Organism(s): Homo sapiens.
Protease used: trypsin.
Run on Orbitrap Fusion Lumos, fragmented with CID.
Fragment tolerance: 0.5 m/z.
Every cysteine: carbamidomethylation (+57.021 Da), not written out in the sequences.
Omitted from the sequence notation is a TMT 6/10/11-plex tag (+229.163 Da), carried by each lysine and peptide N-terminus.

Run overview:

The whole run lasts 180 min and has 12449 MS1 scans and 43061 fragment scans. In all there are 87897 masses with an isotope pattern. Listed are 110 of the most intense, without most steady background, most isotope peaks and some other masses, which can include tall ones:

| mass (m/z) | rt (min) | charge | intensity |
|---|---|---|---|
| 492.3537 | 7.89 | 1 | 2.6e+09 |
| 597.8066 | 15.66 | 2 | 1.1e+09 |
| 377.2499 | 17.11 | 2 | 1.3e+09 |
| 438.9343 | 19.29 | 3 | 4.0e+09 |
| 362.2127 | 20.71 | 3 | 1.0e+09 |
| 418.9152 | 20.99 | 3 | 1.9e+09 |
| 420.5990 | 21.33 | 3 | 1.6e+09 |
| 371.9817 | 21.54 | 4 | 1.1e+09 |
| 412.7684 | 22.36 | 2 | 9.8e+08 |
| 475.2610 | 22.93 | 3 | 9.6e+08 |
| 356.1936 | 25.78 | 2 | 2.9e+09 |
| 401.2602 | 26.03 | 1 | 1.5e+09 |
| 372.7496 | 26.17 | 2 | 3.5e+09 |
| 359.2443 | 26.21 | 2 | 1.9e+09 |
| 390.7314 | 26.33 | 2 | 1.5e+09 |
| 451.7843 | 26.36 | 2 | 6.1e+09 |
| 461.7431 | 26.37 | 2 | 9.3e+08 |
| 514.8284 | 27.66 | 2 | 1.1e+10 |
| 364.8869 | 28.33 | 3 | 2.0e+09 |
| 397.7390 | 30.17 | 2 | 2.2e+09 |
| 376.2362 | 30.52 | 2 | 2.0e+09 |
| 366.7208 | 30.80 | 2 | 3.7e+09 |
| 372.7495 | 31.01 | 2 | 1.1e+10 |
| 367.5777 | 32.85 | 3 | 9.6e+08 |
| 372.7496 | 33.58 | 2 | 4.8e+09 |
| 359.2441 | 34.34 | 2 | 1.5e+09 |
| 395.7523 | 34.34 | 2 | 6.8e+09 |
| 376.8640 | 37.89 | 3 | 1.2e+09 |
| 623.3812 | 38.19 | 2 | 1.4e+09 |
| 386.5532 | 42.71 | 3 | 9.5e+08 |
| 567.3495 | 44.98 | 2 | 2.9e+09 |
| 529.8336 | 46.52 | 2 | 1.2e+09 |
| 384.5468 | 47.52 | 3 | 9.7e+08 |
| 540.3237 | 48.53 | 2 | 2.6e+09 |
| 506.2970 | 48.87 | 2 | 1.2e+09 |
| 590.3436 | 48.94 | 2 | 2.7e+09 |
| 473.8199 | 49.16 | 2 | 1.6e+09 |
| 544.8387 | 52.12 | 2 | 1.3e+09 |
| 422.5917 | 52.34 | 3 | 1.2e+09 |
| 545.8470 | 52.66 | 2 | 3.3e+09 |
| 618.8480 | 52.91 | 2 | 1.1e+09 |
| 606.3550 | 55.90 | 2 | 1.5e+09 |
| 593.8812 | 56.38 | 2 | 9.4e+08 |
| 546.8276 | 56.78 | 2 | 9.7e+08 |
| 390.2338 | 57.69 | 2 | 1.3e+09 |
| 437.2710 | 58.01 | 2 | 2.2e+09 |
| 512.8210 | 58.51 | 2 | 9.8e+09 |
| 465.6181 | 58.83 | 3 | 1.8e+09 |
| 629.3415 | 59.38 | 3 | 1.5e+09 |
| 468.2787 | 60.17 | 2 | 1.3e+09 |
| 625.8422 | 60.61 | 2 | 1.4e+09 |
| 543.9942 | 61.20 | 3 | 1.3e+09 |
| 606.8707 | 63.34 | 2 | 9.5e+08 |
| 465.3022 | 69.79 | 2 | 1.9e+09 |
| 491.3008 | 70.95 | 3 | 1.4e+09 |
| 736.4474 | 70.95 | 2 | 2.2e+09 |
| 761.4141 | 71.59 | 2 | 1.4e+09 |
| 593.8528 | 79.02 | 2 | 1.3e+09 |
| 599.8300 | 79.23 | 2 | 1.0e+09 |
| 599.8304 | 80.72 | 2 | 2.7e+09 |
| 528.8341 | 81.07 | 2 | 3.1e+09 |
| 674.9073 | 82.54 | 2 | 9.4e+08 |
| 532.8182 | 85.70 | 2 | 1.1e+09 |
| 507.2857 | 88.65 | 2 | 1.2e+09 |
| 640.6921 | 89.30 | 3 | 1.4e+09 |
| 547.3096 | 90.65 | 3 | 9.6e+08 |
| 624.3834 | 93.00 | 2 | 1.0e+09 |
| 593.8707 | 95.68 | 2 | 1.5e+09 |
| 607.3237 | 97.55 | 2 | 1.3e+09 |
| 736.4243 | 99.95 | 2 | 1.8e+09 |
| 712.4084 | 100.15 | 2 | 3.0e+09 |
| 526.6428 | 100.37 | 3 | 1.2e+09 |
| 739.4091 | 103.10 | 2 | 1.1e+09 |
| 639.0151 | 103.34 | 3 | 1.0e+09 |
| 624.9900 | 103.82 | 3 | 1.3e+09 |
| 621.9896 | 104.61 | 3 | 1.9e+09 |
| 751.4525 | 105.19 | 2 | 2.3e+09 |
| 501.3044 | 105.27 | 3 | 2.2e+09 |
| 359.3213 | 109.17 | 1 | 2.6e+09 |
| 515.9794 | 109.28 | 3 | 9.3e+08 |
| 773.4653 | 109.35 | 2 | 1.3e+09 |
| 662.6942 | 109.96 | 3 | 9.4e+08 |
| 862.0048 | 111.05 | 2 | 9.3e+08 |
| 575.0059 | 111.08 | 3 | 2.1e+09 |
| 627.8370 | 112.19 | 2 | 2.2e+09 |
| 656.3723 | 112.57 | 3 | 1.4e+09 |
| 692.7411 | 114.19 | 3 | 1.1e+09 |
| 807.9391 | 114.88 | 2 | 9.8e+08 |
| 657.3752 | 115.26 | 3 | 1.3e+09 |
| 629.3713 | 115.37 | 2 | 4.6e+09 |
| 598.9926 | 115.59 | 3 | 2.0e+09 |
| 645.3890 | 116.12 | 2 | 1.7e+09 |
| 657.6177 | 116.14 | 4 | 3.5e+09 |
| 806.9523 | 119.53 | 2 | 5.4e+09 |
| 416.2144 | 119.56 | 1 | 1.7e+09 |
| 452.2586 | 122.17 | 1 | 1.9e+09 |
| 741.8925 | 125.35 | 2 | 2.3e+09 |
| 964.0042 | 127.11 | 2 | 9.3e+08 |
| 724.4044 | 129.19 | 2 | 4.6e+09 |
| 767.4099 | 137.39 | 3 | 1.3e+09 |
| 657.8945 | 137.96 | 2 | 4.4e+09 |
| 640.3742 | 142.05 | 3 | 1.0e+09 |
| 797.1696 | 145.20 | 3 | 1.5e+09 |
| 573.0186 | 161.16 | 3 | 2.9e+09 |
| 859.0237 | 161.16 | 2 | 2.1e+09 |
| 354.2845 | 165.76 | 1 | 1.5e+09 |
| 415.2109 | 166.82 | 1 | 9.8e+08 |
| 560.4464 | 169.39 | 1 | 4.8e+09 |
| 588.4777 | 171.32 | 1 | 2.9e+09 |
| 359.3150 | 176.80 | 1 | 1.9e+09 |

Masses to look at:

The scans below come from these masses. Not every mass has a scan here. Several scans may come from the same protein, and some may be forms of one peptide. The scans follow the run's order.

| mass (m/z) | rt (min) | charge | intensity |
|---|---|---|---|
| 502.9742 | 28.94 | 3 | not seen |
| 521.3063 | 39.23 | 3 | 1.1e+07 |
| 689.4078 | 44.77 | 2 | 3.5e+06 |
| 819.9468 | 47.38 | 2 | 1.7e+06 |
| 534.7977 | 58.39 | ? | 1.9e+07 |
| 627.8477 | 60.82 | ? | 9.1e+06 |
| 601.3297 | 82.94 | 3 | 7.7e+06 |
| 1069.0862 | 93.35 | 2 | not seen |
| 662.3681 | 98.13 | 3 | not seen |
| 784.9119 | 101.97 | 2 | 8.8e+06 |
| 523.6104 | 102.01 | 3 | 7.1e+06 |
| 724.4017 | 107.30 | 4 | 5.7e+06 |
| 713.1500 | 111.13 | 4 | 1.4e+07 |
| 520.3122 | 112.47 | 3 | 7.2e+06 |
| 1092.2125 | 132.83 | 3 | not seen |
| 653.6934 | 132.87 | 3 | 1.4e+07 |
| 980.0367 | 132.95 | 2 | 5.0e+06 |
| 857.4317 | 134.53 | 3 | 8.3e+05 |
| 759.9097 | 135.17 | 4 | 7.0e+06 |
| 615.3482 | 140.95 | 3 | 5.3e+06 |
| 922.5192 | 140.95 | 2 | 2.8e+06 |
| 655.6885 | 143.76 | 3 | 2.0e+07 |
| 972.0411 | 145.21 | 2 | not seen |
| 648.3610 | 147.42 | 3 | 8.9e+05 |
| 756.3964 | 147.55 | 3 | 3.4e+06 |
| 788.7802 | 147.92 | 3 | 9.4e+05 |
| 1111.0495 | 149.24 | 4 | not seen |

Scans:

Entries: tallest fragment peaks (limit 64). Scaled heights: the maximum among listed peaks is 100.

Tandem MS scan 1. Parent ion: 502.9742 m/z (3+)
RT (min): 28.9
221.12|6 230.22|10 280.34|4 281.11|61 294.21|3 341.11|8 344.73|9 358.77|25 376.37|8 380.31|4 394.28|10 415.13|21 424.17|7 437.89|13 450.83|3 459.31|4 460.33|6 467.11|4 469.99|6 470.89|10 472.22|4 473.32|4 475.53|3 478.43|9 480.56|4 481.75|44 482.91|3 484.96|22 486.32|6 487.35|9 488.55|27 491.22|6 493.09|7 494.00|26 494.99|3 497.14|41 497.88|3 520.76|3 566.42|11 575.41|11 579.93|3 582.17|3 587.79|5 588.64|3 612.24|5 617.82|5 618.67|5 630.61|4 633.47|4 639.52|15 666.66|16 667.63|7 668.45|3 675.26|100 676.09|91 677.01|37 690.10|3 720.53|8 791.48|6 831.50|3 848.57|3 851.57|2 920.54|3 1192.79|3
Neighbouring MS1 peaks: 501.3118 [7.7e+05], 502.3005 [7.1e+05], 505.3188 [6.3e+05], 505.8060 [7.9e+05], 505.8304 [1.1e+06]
Ion assignments: b1++ = 294.21 | b2++ = 358.77 | y1 = 376.37 | b3++ = 394.28 | b4++ = 437.89 | y2-H2O = 486.32 | y2-NH3 = 487.35 | parent-H2O+++ = 497.14 | b6++ = 566.42 | y3 = 633.47 | y4 = 720.53 | y5 = 791.48 | y6 = 920.54
Top hit: KEASEQK
ID confidence: 98%
From: DNA polymerase epsilon subunit 3 (POLE3, Q9NRF9)

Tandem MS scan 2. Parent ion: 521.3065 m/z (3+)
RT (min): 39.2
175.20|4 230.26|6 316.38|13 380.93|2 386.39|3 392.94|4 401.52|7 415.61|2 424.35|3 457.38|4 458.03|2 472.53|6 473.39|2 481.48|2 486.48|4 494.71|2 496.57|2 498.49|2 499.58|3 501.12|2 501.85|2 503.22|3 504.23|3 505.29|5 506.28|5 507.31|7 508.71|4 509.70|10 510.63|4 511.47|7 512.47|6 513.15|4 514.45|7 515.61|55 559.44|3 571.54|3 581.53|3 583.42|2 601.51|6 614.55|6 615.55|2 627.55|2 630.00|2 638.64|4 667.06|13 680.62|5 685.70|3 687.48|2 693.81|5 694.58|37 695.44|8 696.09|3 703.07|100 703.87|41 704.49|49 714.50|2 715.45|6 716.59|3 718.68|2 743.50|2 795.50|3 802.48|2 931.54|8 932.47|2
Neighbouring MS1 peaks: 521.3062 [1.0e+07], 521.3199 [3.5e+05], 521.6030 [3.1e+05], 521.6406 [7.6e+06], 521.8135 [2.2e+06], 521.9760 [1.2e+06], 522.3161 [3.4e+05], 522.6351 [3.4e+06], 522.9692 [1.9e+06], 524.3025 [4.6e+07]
Ion assignments: y1 = 175.20 | y3++ = 316.38 | y5++ = 424.35 | y6++ = 481.48 | a3 = 486.48 | y8++ = 581.53 | b4-H2O = 583.42 | b4 = 601.51 | y3-NH3 = 614.55 | y3-NH3 13C = 615.55 | y9++ = 638.64 | b9++ = 694.58 | b5 = 715.45 | b5 13C = 716.59 | b6 = 802.48 | b7 = 931.54 | b7 13C = 932.47
Top hit: GNLSNSEVKR
ID confidence: 99%
From: Tumor necrosis factor alpha-induced protein 2 (TNFAIP2, Q03169)

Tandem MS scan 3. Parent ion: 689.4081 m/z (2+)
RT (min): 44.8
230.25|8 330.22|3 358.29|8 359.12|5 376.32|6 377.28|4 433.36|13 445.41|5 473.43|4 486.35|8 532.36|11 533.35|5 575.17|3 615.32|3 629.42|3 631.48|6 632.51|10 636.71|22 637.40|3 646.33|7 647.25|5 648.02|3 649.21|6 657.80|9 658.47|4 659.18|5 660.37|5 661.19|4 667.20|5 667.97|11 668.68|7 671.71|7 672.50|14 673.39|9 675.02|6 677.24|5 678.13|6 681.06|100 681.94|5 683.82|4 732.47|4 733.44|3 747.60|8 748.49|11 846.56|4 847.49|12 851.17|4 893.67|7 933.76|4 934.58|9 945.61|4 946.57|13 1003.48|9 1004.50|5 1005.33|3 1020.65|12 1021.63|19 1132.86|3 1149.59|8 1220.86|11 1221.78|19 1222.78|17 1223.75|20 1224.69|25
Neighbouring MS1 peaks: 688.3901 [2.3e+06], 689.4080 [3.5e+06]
Ion assignments: a1 = 330.22 | y1 = 376.32 | y2 = 433.36 | b2 = 445.41 | b3 or y3 = 532.36 | y4-NH3 = 629.42 | b4 = 631.48 | b5 = 732.47 | y5 = 747.60 | y7 = 933.76 | b7 = 945.61 | y8 = 1020.65
Top hit: QSSVTNVGK
ID confidence: 99%
From: Rho GTPase-activating protein 11A (ARHGAP11A, Q6P4F7)

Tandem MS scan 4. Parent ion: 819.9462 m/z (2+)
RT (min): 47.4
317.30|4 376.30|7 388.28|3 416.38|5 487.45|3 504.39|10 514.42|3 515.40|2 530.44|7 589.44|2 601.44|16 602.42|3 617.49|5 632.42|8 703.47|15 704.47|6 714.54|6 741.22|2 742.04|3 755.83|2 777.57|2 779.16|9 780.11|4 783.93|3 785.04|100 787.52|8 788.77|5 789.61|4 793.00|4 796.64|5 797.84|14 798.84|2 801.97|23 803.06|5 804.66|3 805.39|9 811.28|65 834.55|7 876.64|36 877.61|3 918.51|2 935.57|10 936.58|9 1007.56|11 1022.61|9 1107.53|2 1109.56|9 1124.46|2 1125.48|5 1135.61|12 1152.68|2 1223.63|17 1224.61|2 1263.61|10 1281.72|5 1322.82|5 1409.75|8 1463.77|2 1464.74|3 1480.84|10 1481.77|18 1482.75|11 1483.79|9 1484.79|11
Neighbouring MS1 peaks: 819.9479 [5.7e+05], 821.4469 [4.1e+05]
Ion assignments: b1 = 317.30 | y1 = 376.30 | a2 = 388.28 | b2 = 416.38 | y2-NH3 = 487.45 | y2 = 504.39 | b3 = 530.44 | a4 = 589.44 | b4 = 617.49 | y3 = 632.42 | y4 = 703.47 | a6 = 777.57 | b6-H2O = 787.52 | b6 = 805.39 | parent-H2O++ = 811.28 | y5 = 834.55 | y6 = 935.57 | b8 = 1007.56 | y7 = 1022.61 | y8 = 1109.56 | b9 = 1135.61 | y9 = 1223.63 | y9 13C = 1224.61 | b10 = 1263.61 | y10 = 1322.82
Top hit: SVNSSTMAQQK
ID confidence: 99%
From: Isoform 2 of Septin-7 (SEPTIN7, Q16181-2)

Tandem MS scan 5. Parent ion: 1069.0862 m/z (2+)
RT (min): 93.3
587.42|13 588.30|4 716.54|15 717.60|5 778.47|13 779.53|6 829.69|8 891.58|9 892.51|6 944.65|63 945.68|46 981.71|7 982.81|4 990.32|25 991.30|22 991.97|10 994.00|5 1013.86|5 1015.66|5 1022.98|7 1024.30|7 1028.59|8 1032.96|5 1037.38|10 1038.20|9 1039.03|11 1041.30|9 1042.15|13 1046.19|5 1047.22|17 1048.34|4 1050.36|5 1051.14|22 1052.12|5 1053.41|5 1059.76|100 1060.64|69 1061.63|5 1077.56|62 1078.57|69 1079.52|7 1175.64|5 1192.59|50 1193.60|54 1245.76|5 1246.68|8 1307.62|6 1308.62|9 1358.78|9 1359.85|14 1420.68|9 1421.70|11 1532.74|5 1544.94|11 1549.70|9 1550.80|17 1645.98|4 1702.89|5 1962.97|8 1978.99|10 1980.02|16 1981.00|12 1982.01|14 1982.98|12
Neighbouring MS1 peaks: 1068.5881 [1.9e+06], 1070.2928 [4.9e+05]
Ion assignments: b1 = 587.42 | b1 13C = 588.30 | b2 = 716.54 | b2 13C = 717.60 | b3 = 829.69 | b4 = 944.65 | b4 13C = 945.68 | b5 = 1059.76 | y10 = 1078.57 | y10 13C = 1079.52 | y11-H2O = 1175.64 | y11 = 1193.60 | b7 = 1245.76 | y12 = 1308.62 | b8 = 1358.78 | y13 = 1421.70 | y14-H2O = 1532.74 | b10 = 1544.94 | y14 = 1550.80 | b11 = 1645.98 | b12 = 1702.89 | b14 = 1962.97
Top hit: KEIDDSVLGQ[Deamidated]TGPYR
ID confidence: 85%
Competing matches: KEIDDSVLGQTGPYR isolated at M+1, probability 5%
The 1 Da shift has two readings: isotope or deamidation.
From: Mitochondrial import inner membrane translocase subunit TIM44 (TIMM44, O43615)

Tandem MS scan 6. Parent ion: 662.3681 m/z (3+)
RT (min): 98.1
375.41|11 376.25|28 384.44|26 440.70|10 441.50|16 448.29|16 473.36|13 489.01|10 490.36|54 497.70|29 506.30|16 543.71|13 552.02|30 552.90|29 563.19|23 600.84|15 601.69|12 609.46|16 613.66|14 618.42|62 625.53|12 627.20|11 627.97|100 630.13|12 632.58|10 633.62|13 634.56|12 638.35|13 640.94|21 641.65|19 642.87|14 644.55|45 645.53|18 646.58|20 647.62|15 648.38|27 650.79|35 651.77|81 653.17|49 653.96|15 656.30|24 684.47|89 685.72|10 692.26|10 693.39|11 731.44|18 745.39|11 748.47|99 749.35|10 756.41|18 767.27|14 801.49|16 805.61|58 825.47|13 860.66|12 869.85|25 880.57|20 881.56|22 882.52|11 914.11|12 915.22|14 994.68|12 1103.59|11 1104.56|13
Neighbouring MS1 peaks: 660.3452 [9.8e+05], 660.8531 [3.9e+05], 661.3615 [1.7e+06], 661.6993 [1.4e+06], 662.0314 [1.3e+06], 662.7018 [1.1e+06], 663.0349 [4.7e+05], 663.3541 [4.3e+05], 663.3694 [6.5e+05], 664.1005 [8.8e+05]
Ion assignments: y1 = 376.25 | b5++ = 384.44 | b6++ = 448.29 | y2 = 490.36 | b7++ = 497.70 | y3 = 618.42 | b9++ = 627.97 | b4-H2O = 648.38 | b10++ = 684.47 | y4 = 731.44 | b11++ = 748.47 | b12++ = 805.61 | y5 = 860.66 | b7 = 994.68
Top hit: HGLETQVMELQNK
ID confidence: 99%
From: Cingulin (CGN, Q9P2M7)

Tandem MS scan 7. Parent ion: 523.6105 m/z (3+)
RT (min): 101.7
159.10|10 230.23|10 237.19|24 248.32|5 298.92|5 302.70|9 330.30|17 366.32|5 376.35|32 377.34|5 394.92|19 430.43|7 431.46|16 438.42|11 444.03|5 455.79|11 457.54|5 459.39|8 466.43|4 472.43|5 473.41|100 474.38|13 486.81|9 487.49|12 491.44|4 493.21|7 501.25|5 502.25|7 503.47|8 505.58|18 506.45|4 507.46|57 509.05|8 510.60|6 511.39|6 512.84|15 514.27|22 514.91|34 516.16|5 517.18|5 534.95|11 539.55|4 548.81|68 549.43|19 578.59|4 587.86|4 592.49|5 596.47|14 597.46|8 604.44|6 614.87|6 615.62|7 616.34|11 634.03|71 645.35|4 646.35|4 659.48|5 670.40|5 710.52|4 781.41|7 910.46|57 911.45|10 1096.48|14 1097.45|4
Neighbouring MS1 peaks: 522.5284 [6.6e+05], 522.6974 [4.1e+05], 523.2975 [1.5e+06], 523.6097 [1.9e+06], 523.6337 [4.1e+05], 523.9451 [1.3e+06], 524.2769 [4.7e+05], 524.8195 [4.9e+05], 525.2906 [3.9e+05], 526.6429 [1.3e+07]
Ion assignments: W immonium = 159.10 | y2++ = 237.19 | y3++ = 330.30 | y1 = 376.35 | y1 13C = 377.34 | y4++ = 394.92 | y5++ = 430.43 | b6++ = 455.79 | y2 = 473.41 | y2 13C = 474.38 | b7++ = 548.81 | y3 = 659.48 | b4 = 710.52 | b5 = 781.41 | b6 = 910.46 | b6 13C = 911.45 | b7 = 1096.48 | b7 13C = 1097.45
Top hit: EMYGAEWPK
ID confidence: 99%
From: Glycolipid transfer protein (GLTP, Q9NZD2)

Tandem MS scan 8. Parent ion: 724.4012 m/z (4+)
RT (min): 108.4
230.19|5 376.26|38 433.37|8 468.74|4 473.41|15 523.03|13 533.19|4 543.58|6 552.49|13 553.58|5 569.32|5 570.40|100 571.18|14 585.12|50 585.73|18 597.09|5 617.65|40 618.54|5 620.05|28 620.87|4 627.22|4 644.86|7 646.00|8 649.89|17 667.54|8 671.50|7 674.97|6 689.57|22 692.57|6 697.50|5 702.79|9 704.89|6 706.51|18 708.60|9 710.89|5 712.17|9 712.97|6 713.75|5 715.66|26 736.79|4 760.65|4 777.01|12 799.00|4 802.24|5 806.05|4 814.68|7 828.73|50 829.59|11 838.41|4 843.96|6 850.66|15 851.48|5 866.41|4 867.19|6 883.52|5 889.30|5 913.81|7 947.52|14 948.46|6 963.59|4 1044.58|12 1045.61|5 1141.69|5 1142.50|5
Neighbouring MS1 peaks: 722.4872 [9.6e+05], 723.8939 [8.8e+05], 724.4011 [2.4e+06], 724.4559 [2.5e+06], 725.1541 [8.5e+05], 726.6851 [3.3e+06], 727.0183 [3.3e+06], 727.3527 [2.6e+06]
Ion assignments: b2 = 473.41 | y10++ = 523.03 | b3-H2O = 552.49 | b3-H2O 13C = 553.58 | b3 = 570.40 | b14+++ = 585.12 | b15+++ = 617.65 | y12++ = 620.05 | b16+++ = 649.89 | b13++ = 828.73 | y9 = 947.52 | y9 13C = 948.46 | y10 = 1044.58 | y10 13C = 1045.61 | y11 = 1141.69
Top hit: SRPPEERPPGLPLPPPPPSSSAVFR isolated at M+1
ID confidence: 40%
From: Protein PRRC2A (PRRC2A, P48634), if the peptide is right

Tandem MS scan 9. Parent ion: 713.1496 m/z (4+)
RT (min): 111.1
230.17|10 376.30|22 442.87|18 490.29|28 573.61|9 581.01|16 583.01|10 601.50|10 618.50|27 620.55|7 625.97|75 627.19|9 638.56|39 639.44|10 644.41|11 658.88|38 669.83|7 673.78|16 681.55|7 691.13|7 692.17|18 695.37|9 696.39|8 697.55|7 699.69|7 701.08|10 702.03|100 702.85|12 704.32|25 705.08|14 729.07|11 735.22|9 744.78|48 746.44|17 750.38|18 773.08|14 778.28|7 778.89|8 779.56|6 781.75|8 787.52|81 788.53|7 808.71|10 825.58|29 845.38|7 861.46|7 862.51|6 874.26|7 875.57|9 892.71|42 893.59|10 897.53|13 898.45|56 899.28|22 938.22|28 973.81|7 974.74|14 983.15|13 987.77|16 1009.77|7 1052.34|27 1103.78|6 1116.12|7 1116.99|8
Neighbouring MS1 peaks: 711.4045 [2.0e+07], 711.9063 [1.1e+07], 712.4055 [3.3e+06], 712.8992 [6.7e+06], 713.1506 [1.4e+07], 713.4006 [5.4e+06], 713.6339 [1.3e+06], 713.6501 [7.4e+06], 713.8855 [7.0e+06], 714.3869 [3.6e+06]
Ion assignments: y1 = 376.30 | b5++ = 442.87 | y2 = 490.29 | b7++ = 581.01 | b10+++ = 583.01 | y3 = 618.50 | b11+++ = 625.97 | b8++ = 638.56 | b12+++ = 658.88 | b13+++ = 702.03 | b14+++ = 744.78 | y4 = 746.44 | y9++ = 787.52 | y5 = 875.57 | b11++ = 938.22 | y12++ = 983.15 | b12++ = 987.77 | b13++ = 1052.34 | b14++ = 1116.12
Top hit: RLQQEFEDKLEVEQQNK isolated at M+1
ID confidence: 99%
From: Unconventional myosin-XVIIIa (MYO18A, Q92614)

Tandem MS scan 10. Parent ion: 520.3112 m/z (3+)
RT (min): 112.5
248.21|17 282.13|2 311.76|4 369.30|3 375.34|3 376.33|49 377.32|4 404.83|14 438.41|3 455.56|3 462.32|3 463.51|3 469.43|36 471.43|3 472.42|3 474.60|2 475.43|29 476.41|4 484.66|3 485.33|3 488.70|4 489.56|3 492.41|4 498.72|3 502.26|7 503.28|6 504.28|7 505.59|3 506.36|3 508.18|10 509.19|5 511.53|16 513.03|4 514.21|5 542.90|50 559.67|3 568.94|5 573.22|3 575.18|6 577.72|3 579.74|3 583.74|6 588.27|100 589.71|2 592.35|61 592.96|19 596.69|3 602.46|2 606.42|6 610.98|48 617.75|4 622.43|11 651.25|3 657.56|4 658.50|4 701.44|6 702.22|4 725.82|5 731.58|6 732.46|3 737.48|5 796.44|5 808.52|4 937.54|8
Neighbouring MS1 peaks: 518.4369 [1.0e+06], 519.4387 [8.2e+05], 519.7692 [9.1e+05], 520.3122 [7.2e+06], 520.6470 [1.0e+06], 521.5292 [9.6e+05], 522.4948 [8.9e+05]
Ion assignments: y1 = 376.33 | y1 13C = 377.32 | b6++ = 404.83 | b7++ = 469.43 | b2 = 472.42 | y2 = 475.43 | y2 13C = 476.41 | b8++ = 542.90 | b9++ = 592.35 | y3 = 622.43 | b5 = 737.48 | b6 = 808.52 | b7 = 937.54
Top hit: ELPPAAEFVK
ID confidence: 99%
From: tRNA (32-2'-O)-methyltransferase regulator THADA (THADA, Q6YHU6)

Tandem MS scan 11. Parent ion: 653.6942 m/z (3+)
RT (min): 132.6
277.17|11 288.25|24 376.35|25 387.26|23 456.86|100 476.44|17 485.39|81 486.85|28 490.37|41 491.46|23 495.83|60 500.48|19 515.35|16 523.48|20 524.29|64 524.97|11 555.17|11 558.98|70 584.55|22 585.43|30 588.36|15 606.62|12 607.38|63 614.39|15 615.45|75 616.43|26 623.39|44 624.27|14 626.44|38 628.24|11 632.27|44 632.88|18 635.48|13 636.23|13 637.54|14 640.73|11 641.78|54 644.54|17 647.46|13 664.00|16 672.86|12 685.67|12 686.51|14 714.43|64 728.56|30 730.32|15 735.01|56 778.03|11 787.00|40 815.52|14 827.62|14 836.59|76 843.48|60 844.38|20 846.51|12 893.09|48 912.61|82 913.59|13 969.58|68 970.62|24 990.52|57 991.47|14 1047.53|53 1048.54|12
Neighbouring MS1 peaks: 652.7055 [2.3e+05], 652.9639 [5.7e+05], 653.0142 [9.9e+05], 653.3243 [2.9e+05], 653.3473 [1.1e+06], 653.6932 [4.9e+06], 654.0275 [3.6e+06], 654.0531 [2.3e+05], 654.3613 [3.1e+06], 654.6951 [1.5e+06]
Ion assignments: y2 = 288.25 | y3 = 387.26 | y8++ = 456.86 | y9-H2O++ = 476.44 | y9++ = 485.39 | y4 = 500.48 | b7-H2O++ = 515.35 | b7++ = 524.29 | y10++ = 558.98 | b3 = 585.43 | b9-H2O++ = 607.38 | y5 = 615.45 | y11++ = 623.39 | b10-H2O++ = 664.00 | b10++ = 672.86 | b4 = 714.43 | y6 = 728.56 | b11++ = 730.32 | b12-H2O++ = 778.03 | b12++ = 787.00 | y7 = 815.52 | b13-H2O++ = 827.62 | b13++ = 836.59 | b5 = 843.48 | b5 13C = 844.38 | b14++ = 893.09 | y8 = 912.61 | y8 13C = 913.59 | y9 = 969.58 | y9 13C = 970.62 | b6 = 990.52 | b6 13C = 991.47 | b7 = 1047.53 | b7 13C = 1048.54
Top hit: IELEEM[Oxidation]GPSLDLVLR
ID confidence: 99%
From: Ribosome production factor 2 homolog (RPF2, Q9H7B2)

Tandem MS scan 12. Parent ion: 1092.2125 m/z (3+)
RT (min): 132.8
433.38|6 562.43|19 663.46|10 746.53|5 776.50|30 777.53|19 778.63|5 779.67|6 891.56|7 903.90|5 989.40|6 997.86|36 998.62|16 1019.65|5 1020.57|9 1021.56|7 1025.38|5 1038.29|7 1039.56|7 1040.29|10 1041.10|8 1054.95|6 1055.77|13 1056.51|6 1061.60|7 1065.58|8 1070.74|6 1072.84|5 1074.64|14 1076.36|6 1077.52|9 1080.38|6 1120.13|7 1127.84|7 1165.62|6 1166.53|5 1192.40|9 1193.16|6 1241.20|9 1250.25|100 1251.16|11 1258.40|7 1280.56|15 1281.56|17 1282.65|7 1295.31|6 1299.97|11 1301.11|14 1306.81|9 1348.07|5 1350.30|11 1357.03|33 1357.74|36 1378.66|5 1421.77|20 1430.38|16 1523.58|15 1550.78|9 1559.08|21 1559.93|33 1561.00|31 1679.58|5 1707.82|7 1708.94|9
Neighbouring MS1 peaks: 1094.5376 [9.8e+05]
Ion assignments: y2 = 433.38 | y3 = 562.43 | b3 = 663.46 | y5 or b4 = 776.50 | y6 = 891.56 | y13++ = 997.86 | y7 = 1020.57 | y7 13C = 1021.56 | b14++ = 1127.84 | b7 = 1165.62 | b15++ or y16-H2O++ = 1192.40 | b8 = 1280.56 | b18++ = 1357.03
Top hit: WCSLPYEDSTWELKEDVDEGK isolated at M+1
ID confidence: 90%
From: Chromodomain-helicase-DNA-binding protein 8 (CHD8, Q9HCK8)

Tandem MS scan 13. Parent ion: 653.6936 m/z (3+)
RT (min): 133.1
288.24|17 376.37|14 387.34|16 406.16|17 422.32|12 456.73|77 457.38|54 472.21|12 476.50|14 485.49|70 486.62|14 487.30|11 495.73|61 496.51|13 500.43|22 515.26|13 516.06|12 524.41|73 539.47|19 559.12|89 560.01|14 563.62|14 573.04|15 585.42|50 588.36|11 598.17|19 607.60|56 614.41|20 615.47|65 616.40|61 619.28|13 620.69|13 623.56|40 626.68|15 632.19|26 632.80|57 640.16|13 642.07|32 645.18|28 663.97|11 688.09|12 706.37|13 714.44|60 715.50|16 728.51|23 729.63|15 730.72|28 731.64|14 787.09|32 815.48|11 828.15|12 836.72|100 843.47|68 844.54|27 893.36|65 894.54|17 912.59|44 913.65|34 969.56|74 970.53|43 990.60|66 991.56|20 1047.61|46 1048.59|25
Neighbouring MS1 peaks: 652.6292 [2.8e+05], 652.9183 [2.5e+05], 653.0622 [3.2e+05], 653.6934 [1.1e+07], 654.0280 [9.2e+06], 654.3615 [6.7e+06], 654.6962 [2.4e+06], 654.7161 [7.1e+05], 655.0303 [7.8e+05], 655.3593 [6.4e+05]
Same precursor as scan 11. The peaks in common include that scan's y5, y6, y8, y8++, y9, y9++, y10++ and y11++.
Ion assignments: y2 = 288.24 | y3 = 387.34 | y8++ = 456.73 | y9-H2O++ = 476.50 | y9++ = 485.49 | y4 = 500.43 | b7-H2O++ = 515.26 | b7++ = 524.41 | y10++ = 559.12 | b8++ = 573.04 | b3 = 585.42 | y5 = 615.47 | y11++ = 623.56 | b10-H2O++ = 663.97 | y12++ = 688.09 | b4 = 714.44 | b4 13C = 715.50 | y6 = 728.51 | b11++ = 730.72 | b12++ = 787.09 | y7 or a5 = 815.48 | b13++ = 836.72 | b5 = 843.47 | b5 13C = 844.54 | b14++ = 893.36 | y8 = 912.59 | y9 = 969.56 | y9 13C = 970.53 | b6 = 990.60 | b6 13C = 991.56 | b7 = 1047.61 | b7 13C = 1048.59
Top hit: IELEEM[Oxidation]GPSLDLVLR
ID confidence: 99%
From: Ribosome production factor 2 homolog (RPF2, Q9H7B2)

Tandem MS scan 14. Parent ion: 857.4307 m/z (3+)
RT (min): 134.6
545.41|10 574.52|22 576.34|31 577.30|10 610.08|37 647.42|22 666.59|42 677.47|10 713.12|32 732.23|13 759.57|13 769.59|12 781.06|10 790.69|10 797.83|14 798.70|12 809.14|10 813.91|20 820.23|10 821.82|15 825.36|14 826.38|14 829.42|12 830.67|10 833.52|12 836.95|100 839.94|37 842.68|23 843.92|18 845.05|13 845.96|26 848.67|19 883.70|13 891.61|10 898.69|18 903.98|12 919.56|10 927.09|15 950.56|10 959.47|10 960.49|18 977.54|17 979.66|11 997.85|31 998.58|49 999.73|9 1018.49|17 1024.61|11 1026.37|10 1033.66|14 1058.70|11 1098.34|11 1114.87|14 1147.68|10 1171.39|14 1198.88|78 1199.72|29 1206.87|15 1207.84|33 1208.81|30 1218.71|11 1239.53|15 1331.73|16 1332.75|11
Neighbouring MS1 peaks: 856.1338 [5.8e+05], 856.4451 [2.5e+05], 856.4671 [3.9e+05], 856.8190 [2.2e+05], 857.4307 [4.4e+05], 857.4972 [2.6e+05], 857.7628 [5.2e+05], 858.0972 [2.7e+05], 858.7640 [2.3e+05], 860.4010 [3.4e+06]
Ion assignments: b3 = 545.41 | y4 = 576.34 | y4 13C = 577.30 | b9++ = 610.08 | y5 = 647.42 | b10++ = 666.59 | b5 = 759.57 | b14++ = 898.69 | b6 = 919.56 | y8-H2O = 959.47 | y8-NH3 = 960.49 | y8 = 977.54 | b16++ = 997.85 | b7 = 1018.49 | b8 = 1147.68 | b19++ = 1198.88 | b9 = 1218.71 | y10 = 1239.53 | b10 = 1331.73 | b10 13C = 1332.75
Top hit: TTLTLCVEAIDFDSQACQLR
ID confidence: 90%
From: Protein pelota homolog (PELO, Q9BRX2)

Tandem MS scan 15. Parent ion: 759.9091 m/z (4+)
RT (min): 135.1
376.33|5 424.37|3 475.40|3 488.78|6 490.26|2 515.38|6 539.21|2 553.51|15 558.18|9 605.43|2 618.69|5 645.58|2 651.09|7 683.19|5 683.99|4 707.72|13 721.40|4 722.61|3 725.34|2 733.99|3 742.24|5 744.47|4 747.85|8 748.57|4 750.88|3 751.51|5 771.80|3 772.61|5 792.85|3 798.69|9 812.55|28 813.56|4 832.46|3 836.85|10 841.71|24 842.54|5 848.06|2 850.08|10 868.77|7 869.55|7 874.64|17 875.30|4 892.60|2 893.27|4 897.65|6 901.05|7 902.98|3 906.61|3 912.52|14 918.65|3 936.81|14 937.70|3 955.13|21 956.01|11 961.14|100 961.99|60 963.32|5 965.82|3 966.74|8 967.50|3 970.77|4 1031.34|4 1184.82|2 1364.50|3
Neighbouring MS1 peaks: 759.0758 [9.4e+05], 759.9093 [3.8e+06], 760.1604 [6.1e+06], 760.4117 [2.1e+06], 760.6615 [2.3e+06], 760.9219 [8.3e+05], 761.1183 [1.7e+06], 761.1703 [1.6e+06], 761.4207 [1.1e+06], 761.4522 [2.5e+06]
Ion assignments: b2 = 490.26 | y4 = 515.38 | b5++ = 553.51 | y12+++ or y7++ = 558.18 | y9++ = 651.09 | y10++ = 707.72 | b8++ = 747.85 | b14+++ = 798.69 | b9++ = 812.55 | y12++ = 836.85 | b15+++ = 841.71 | y17+++ = 850.08 | b16+++ = 874.64 | b11++ = 897.65 | y13++ = 901.05 | b17+++ = 912.52 | b18+++ = 955.13 | y14++ = 966.74 | y15++ = 1031.34
Top hit: MEKEEMEEELGEKIEVLQR
ID confidence: 99%
From: Cingulin (CGN, Q9P2M7)

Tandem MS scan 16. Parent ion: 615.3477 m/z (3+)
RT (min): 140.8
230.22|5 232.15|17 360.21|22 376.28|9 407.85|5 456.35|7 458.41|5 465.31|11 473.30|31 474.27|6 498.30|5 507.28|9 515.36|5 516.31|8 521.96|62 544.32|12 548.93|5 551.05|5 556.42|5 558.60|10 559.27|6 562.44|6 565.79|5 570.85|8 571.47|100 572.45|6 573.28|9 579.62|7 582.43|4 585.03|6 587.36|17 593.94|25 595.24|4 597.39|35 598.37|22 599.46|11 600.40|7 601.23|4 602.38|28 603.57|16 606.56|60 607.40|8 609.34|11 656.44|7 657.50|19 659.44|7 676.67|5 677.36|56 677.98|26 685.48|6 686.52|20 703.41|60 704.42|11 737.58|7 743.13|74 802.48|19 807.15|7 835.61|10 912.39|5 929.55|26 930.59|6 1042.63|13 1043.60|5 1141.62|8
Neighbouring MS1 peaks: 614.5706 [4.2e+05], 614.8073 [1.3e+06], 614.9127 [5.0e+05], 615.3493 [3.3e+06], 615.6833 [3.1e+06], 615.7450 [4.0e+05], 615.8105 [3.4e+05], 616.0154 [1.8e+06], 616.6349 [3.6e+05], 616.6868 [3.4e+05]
Ion assignments: y2 = 232.15 | y3 = 360.21 | y8++ = 458.41 | b7++ = 465.31 | y4 = 473.30 | y4 13C = 474.27 | b8++ = 521.96 | b9-H2O++ = 562.44 | b9++ = 571.47 | y5 = 602.38 | parent-H2O+++ = 609.34 | b4 = 656.44 | y12++ = 659.44 | b11-H2O++ = 677.36 | y6-H2O = 685.48 | y6 = 703.41 | y6 13C = 704.42 | b12++ = 743.13 | y7 = 802.48 | b13++ = 807.15 | b14++ = 835.61 | b7 = 929.55 | b7 13C = 930.59 | b8 = 1042.63 | b8 13C = 1043.60 | b9 = 1141.62
Top hit: LLAESADLVTELQGR
ID confidence: 99%
From: NAD-dependent protein deacetylase sirtuin-7 (SIRT7, Q9NRC8)

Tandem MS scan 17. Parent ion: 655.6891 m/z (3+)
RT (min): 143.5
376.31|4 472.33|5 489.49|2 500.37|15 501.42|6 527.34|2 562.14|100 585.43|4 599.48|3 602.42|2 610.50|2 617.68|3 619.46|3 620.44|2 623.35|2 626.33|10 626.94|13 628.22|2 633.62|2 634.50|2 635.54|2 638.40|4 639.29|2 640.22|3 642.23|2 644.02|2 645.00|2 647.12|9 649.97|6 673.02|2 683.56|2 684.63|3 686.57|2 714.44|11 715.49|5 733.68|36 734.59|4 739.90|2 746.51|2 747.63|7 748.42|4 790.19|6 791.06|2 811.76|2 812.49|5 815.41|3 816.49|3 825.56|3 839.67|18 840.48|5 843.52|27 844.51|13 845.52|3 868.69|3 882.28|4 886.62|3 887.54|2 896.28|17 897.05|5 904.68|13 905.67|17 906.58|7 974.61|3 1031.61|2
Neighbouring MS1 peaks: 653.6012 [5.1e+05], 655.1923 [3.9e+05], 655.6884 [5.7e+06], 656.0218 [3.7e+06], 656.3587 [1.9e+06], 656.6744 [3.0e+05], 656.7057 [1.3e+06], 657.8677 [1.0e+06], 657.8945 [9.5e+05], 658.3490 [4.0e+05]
Against scan 11, this peptide measures about 5.98 Da heavier. Shared peaks include scan 11's b3, b4, b5 and y4. Shifted by that mass, divided by the ion's charge: scan 11's b11++ to 733.68, b13++ to 839.67, b14++ to 896.28, y10++ to 562.14, y11++ to 626.33.
Ion assignments: b2 = 472.33 | y4 = 500.37 | y4 13C = 501.42 | y10++ = 562.14 | b3 = 585.43 | y5-H2O = 619.46 | y11++ = 626.33 | b4 = 714.44 | b4 13C = 715.49 | b11++ = 733.68 | y13++ = 747.63 | b5-H2O = 825.56 | b13++ = 839.67 | b5 = 843.52 | b5 13C = 844.51 | b14++ = 896.28 | b6 = 974.61
Top hit: IELEEMGPSLDLVLR plus a sodium ion in place of a proton (+21.982 Da), site not determined
ID confidence: 90%
From: Ribosome production factor 2 homolog (RPF2, Q9H7B2)

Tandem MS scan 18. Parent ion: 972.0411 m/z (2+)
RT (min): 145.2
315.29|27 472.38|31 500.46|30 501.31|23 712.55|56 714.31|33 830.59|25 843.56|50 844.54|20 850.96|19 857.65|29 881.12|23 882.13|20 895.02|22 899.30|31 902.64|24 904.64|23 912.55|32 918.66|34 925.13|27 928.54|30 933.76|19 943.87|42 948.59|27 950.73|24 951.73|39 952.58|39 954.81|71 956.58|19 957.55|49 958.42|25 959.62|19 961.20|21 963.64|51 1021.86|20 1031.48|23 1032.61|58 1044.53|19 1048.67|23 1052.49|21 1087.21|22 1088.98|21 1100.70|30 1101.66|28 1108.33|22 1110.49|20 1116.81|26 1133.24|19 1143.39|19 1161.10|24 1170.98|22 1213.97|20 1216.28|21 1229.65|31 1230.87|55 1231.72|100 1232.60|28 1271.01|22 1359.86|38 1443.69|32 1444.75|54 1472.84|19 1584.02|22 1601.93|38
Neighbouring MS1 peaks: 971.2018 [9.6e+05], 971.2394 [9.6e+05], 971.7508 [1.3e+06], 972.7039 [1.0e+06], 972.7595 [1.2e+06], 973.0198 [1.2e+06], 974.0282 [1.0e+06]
Compared with scan 13, the neutral mass is about 15.99 Da lighter. Recurring here: scan 13's b4, b5, y4 and y8. Moved by the same mass: that scan's b7 to 1031.48.
Ion assignments: a1 = 315.29 | b2 = 472.38 | y4 = 500.46 | b4 = 714.31 | b5 = 843.56 | b5 13C = 844.54 | y8 = 912.55 | b6-H2O = 956.58 | b7 = 1031.48 | y10 = 1100.70 | b8-H2O = 1110.49 | y11 = 1229.65 | b11 = 1443.69
Top hit: IELEEMGPSLDLVLR
ID confidence: 90%
From: Ribosome production factor 2 homolog (RPF2, Q9H7B2)

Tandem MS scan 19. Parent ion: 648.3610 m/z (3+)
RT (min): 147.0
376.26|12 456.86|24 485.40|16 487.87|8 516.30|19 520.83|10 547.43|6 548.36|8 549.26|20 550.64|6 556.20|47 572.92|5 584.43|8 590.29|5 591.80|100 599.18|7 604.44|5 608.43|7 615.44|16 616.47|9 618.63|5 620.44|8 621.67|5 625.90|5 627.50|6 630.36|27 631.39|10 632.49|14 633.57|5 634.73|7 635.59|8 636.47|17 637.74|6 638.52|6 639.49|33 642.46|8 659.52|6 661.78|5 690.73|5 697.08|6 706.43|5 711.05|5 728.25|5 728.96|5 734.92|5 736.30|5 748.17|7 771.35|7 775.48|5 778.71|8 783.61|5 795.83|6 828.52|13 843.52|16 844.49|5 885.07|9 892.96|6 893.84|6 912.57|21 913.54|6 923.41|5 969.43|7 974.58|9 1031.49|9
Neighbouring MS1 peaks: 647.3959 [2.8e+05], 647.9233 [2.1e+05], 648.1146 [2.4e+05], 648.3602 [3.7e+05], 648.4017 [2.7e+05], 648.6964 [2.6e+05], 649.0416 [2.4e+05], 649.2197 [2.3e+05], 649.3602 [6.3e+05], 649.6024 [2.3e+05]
Same neutral mass as scan 18, in a different charge state, but 2 min later. Recurring here: scan 18's b5, b7 and y8.
Ion assignments: y8++ = 456.86 | y9++ = 485.40 | b7++ = 516.30 | b8-H2O++ = 556.20 | b9++ = 608.43 | y5 = 615.44 | b13++ = 828.52 | b5 = 843.52 | b5 13C = 844.49 | b14++ = 885.07 | y8 = 912.57 | y8 13C = 913.54 | b6 = 974.58 | b7 = 1031.49
Top hit: IELEEMGPSLDLVLR
ID confidence: 90%
From: Ribosome production factor 2 homolog (RPF2, Q9H7B2)

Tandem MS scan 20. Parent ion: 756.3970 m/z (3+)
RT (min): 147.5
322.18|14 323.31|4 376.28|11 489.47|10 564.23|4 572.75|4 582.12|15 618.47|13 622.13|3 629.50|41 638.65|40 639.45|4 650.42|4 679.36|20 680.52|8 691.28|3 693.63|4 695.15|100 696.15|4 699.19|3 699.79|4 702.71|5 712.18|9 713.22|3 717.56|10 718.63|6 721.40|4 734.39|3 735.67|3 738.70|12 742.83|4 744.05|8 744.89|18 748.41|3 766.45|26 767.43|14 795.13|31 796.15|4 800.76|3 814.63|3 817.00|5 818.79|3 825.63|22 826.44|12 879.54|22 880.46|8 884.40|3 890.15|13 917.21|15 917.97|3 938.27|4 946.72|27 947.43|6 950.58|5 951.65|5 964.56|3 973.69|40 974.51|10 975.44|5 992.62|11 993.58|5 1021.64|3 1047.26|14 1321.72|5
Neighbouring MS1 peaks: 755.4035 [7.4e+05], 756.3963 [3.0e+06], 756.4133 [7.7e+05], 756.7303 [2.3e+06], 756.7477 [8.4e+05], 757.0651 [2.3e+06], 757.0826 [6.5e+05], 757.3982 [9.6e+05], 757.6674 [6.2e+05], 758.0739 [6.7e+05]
Ion assignments: y2 = 322.18 | b9++ = 582.12 | b10-H2O++ = 629.50 | b10++ = 638.65 | y5 = 679.36 | y5 13C = 680.52 | b11++ = 695.15 | y6-H2O = 748.41 | y6 = 766.45 | y6 13C = 767.43 | b13++ = 795.13 | y7 = 879.54 | y7 13C = 880.46 | b15++ = 917.21 | b16-H2O++ = 964.56 | b16++ = 973.69 | y8 = 992.62 | y8 13C = 993.58 | b17++ = 1047.26 | y11 = 1321.72
Top hit: ANEAM[Oxidation]AIDTLLISDELFR
ID confidence: 99%
From: Protein pelota homolog (PELO, Q9BRX2)

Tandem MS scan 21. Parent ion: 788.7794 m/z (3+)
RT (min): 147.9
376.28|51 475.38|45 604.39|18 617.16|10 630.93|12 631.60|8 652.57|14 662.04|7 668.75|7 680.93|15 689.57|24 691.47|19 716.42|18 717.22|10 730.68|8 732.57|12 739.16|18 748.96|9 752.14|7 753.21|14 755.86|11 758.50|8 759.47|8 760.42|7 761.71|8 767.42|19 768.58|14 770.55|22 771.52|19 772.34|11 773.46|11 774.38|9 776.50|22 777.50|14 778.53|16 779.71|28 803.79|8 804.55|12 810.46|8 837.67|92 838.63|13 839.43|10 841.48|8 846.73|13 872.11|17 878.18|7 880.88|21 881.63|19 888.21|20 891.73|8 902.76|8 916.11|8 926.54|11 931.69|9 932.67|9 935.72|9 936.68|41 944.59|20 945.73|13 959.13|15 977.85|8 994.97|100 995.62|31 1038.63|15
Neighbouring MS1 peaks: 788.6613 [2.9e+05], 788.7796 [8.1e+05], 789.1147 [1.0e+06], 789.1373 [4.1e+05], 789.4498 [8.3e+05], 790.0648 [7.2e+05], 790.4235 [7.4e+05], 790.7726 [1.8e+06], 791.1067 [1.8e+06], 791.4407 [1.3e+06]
Ion assignments: y1 = 376.28 | y2 = 475.38 | y3 = 604.39 | b11++ = 680.93 | y4 = 691.47 | b12++ = 716.42 | y5 = 804.55 | b14++ = 837.67 | b15-H2O++ = 872.11 | b7-H2O = 926.54 | b16-H2O++ = 936.68 | b7 = 944.59 | b17++ = 994.97
Top hit: VQSSTLVSSLEAELSEVK
ID confidence: 99%
From: Ninein (NIN, Q8N4C6)

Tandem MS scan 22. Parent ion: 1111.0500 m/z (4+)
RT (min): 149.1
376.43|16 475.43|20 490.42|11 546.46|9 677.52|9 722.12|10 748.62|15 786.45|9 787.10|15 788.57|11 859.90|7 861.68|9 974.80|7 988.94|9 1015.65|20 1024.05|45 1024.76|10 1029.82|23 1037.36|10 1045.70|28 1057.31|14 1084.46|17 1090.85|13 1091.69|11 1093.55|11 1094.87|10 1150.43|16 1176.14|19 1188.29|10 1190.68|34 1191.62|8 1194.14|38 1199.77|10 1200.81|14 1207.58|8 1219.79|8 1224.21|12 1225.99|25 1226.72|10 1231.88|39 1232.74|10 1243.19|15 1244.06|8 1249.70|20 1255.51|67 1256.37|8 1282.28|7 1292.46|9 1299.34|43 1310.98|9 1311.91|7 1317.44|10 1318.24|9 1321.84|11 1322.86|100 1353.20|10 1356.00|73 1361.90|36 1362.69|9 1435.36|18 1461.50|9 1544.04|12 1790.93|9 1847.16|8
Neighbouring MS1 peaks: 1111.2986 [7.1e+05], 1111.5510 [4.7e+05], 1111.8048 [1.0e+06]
Ion assignments: y1 = 376.43 | y2 or b3 = 475.43 | y3 = 546.46 | y4 = 677.52 | y5 = 748.62 | y13++ = 786.45 | y6 = 861.68 | b18++ = 1045.70 | y28+++ = 1084.46 | y19++ = 1176.14 | y9 or b9 = 1190.68 | a10 = 1249.70 | y34+++ = 1322.86 | b23++ = 1361.90 | b24++ = 1435.36 | y25++ = 1461.50 | b32++ = 1847.16
Top hit: ASSDLCDLVSNQSAEGLLEDCDLFGPARDDVLAMAVK isolated at M+1
ID confidence: 90%
From: Zinc finger MYM-type protein 3 (ZMYM3, Q14202)

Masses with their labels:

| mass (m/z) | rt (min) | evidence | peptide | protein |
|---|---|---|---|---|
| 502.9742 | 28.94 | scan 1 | KEASEQK | POLE3 |
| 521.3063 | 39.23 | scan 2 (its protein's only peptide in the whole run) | GNLSNSEVKR | TNFAIP2 (rests on one peptide) |
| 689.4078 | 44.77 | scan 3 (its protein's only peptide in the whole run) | QSSVTNVGK | ARHGAP11A (rests on one peptide) |
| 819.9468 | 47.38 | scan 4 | SVNSSTMAQQK | SEPTIN7 |
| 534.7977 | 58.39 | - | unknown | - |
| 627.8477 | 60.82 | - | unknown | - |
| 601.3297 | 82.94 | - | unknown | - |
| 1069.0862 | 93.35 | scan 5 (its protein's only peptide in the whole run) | KEIDDSVLGQ[Deamidated]TGPYR | TIMM44 (rests on one peptide) |
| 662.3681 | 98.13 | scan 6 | HGLETQVMELQNK | CGN |
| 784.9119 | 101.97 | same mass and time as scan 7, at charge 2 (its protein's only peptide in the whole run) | EMYGAEWPK | GLTP (rests on one peptide) |
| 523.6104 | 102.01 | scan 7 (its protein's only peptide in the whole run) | EMYGAEWPK | GLTP (rests on one peptide) |
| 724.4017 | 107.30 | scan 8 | SRPPEERPPGLPLPPPPPSSSAVFR isolated at M+1 (only a guess) | PRRC2A, if the peptide is right |
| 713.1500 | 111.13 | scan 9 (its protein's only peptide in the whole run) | RLQQEFEDKLEVEQQNK isolated at M+1 | MYO18A (rests on one peptide) |
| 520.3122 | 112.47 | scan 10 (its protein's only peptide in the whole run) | ELPPAAEFVK | THADA (rests on one peptide) |
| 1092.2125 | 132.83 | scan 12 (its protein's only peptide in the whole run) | WCSLPYEDSTWELKEDVDEGK isolated at M+1 | CHD8 (rests on one peptide) |
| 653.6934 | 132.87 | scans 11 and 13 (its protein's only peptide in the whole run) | IELEEM[Oxidation]GPSLDLVLR | RPF2 (rests on one peptide) |
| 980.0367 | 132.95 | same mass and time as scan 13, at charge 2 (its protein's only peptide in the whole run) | IELEEM[Oxidation]GPSLDLVLR | RPF2 (rests on one peptide) |
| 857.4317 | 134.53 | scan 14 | TTLTLCVEAIDFDSQACQLR | PELO |
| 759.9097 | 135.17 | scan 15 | MEKEEMEEELGEKIEVLQR | CGN |
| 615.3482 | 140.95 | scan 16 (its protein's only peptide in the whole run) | LLAESADLVTELQGR | SIRT7 (rests on one peptide) |
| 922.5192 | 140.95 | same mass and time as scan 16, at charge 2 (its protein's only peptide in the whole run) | LLAESADLVTELQGR | SIRT7 (rests on one peptide) |
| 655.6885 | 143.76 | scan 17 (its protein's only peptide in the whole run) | IELEEMGPSLDLVLR with a sodium ion in place of a proton (+21.982 Da) (unlocalised) | RPF2 (rests on one peptide) |
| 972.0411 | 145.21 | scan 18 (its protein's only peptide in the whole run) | IELEEMGPSLDLVLR | RPF2 (rests on one peptide) |
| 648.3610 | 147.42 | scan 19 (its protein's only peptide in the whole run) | IELEEMGPSLDLVLR | RPF2 (rests on one peptide) |
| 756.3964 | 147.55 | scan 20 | ANEAM[Oxidation]AIDTLLISDELFR | PELO |
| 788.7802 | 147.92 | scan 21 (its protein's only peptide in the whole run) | VQSSTLVSSLEAELSEVK | NIN (rests on one peptide) |
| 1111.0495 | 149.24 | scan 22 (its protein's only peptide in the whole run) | ASSDLCDLVSNQSAEGLLEDCDLFGPARDDVLAMAVK isolated at M+1 | ZMYM3 (rests on one peptide) |

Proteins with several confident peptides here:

- Scans 6 and 15: 2 peptides of Cingulin (CGN, Q9P2M7). These scans cover residues 439-451 and 594-612 of its 1203 residues.
- Scans 14 and 20: 2 peptides of Protein pelota homolog (PELO, Q9BRX2). These scans cover residues 63-82 and 302-319 of its 385 residues.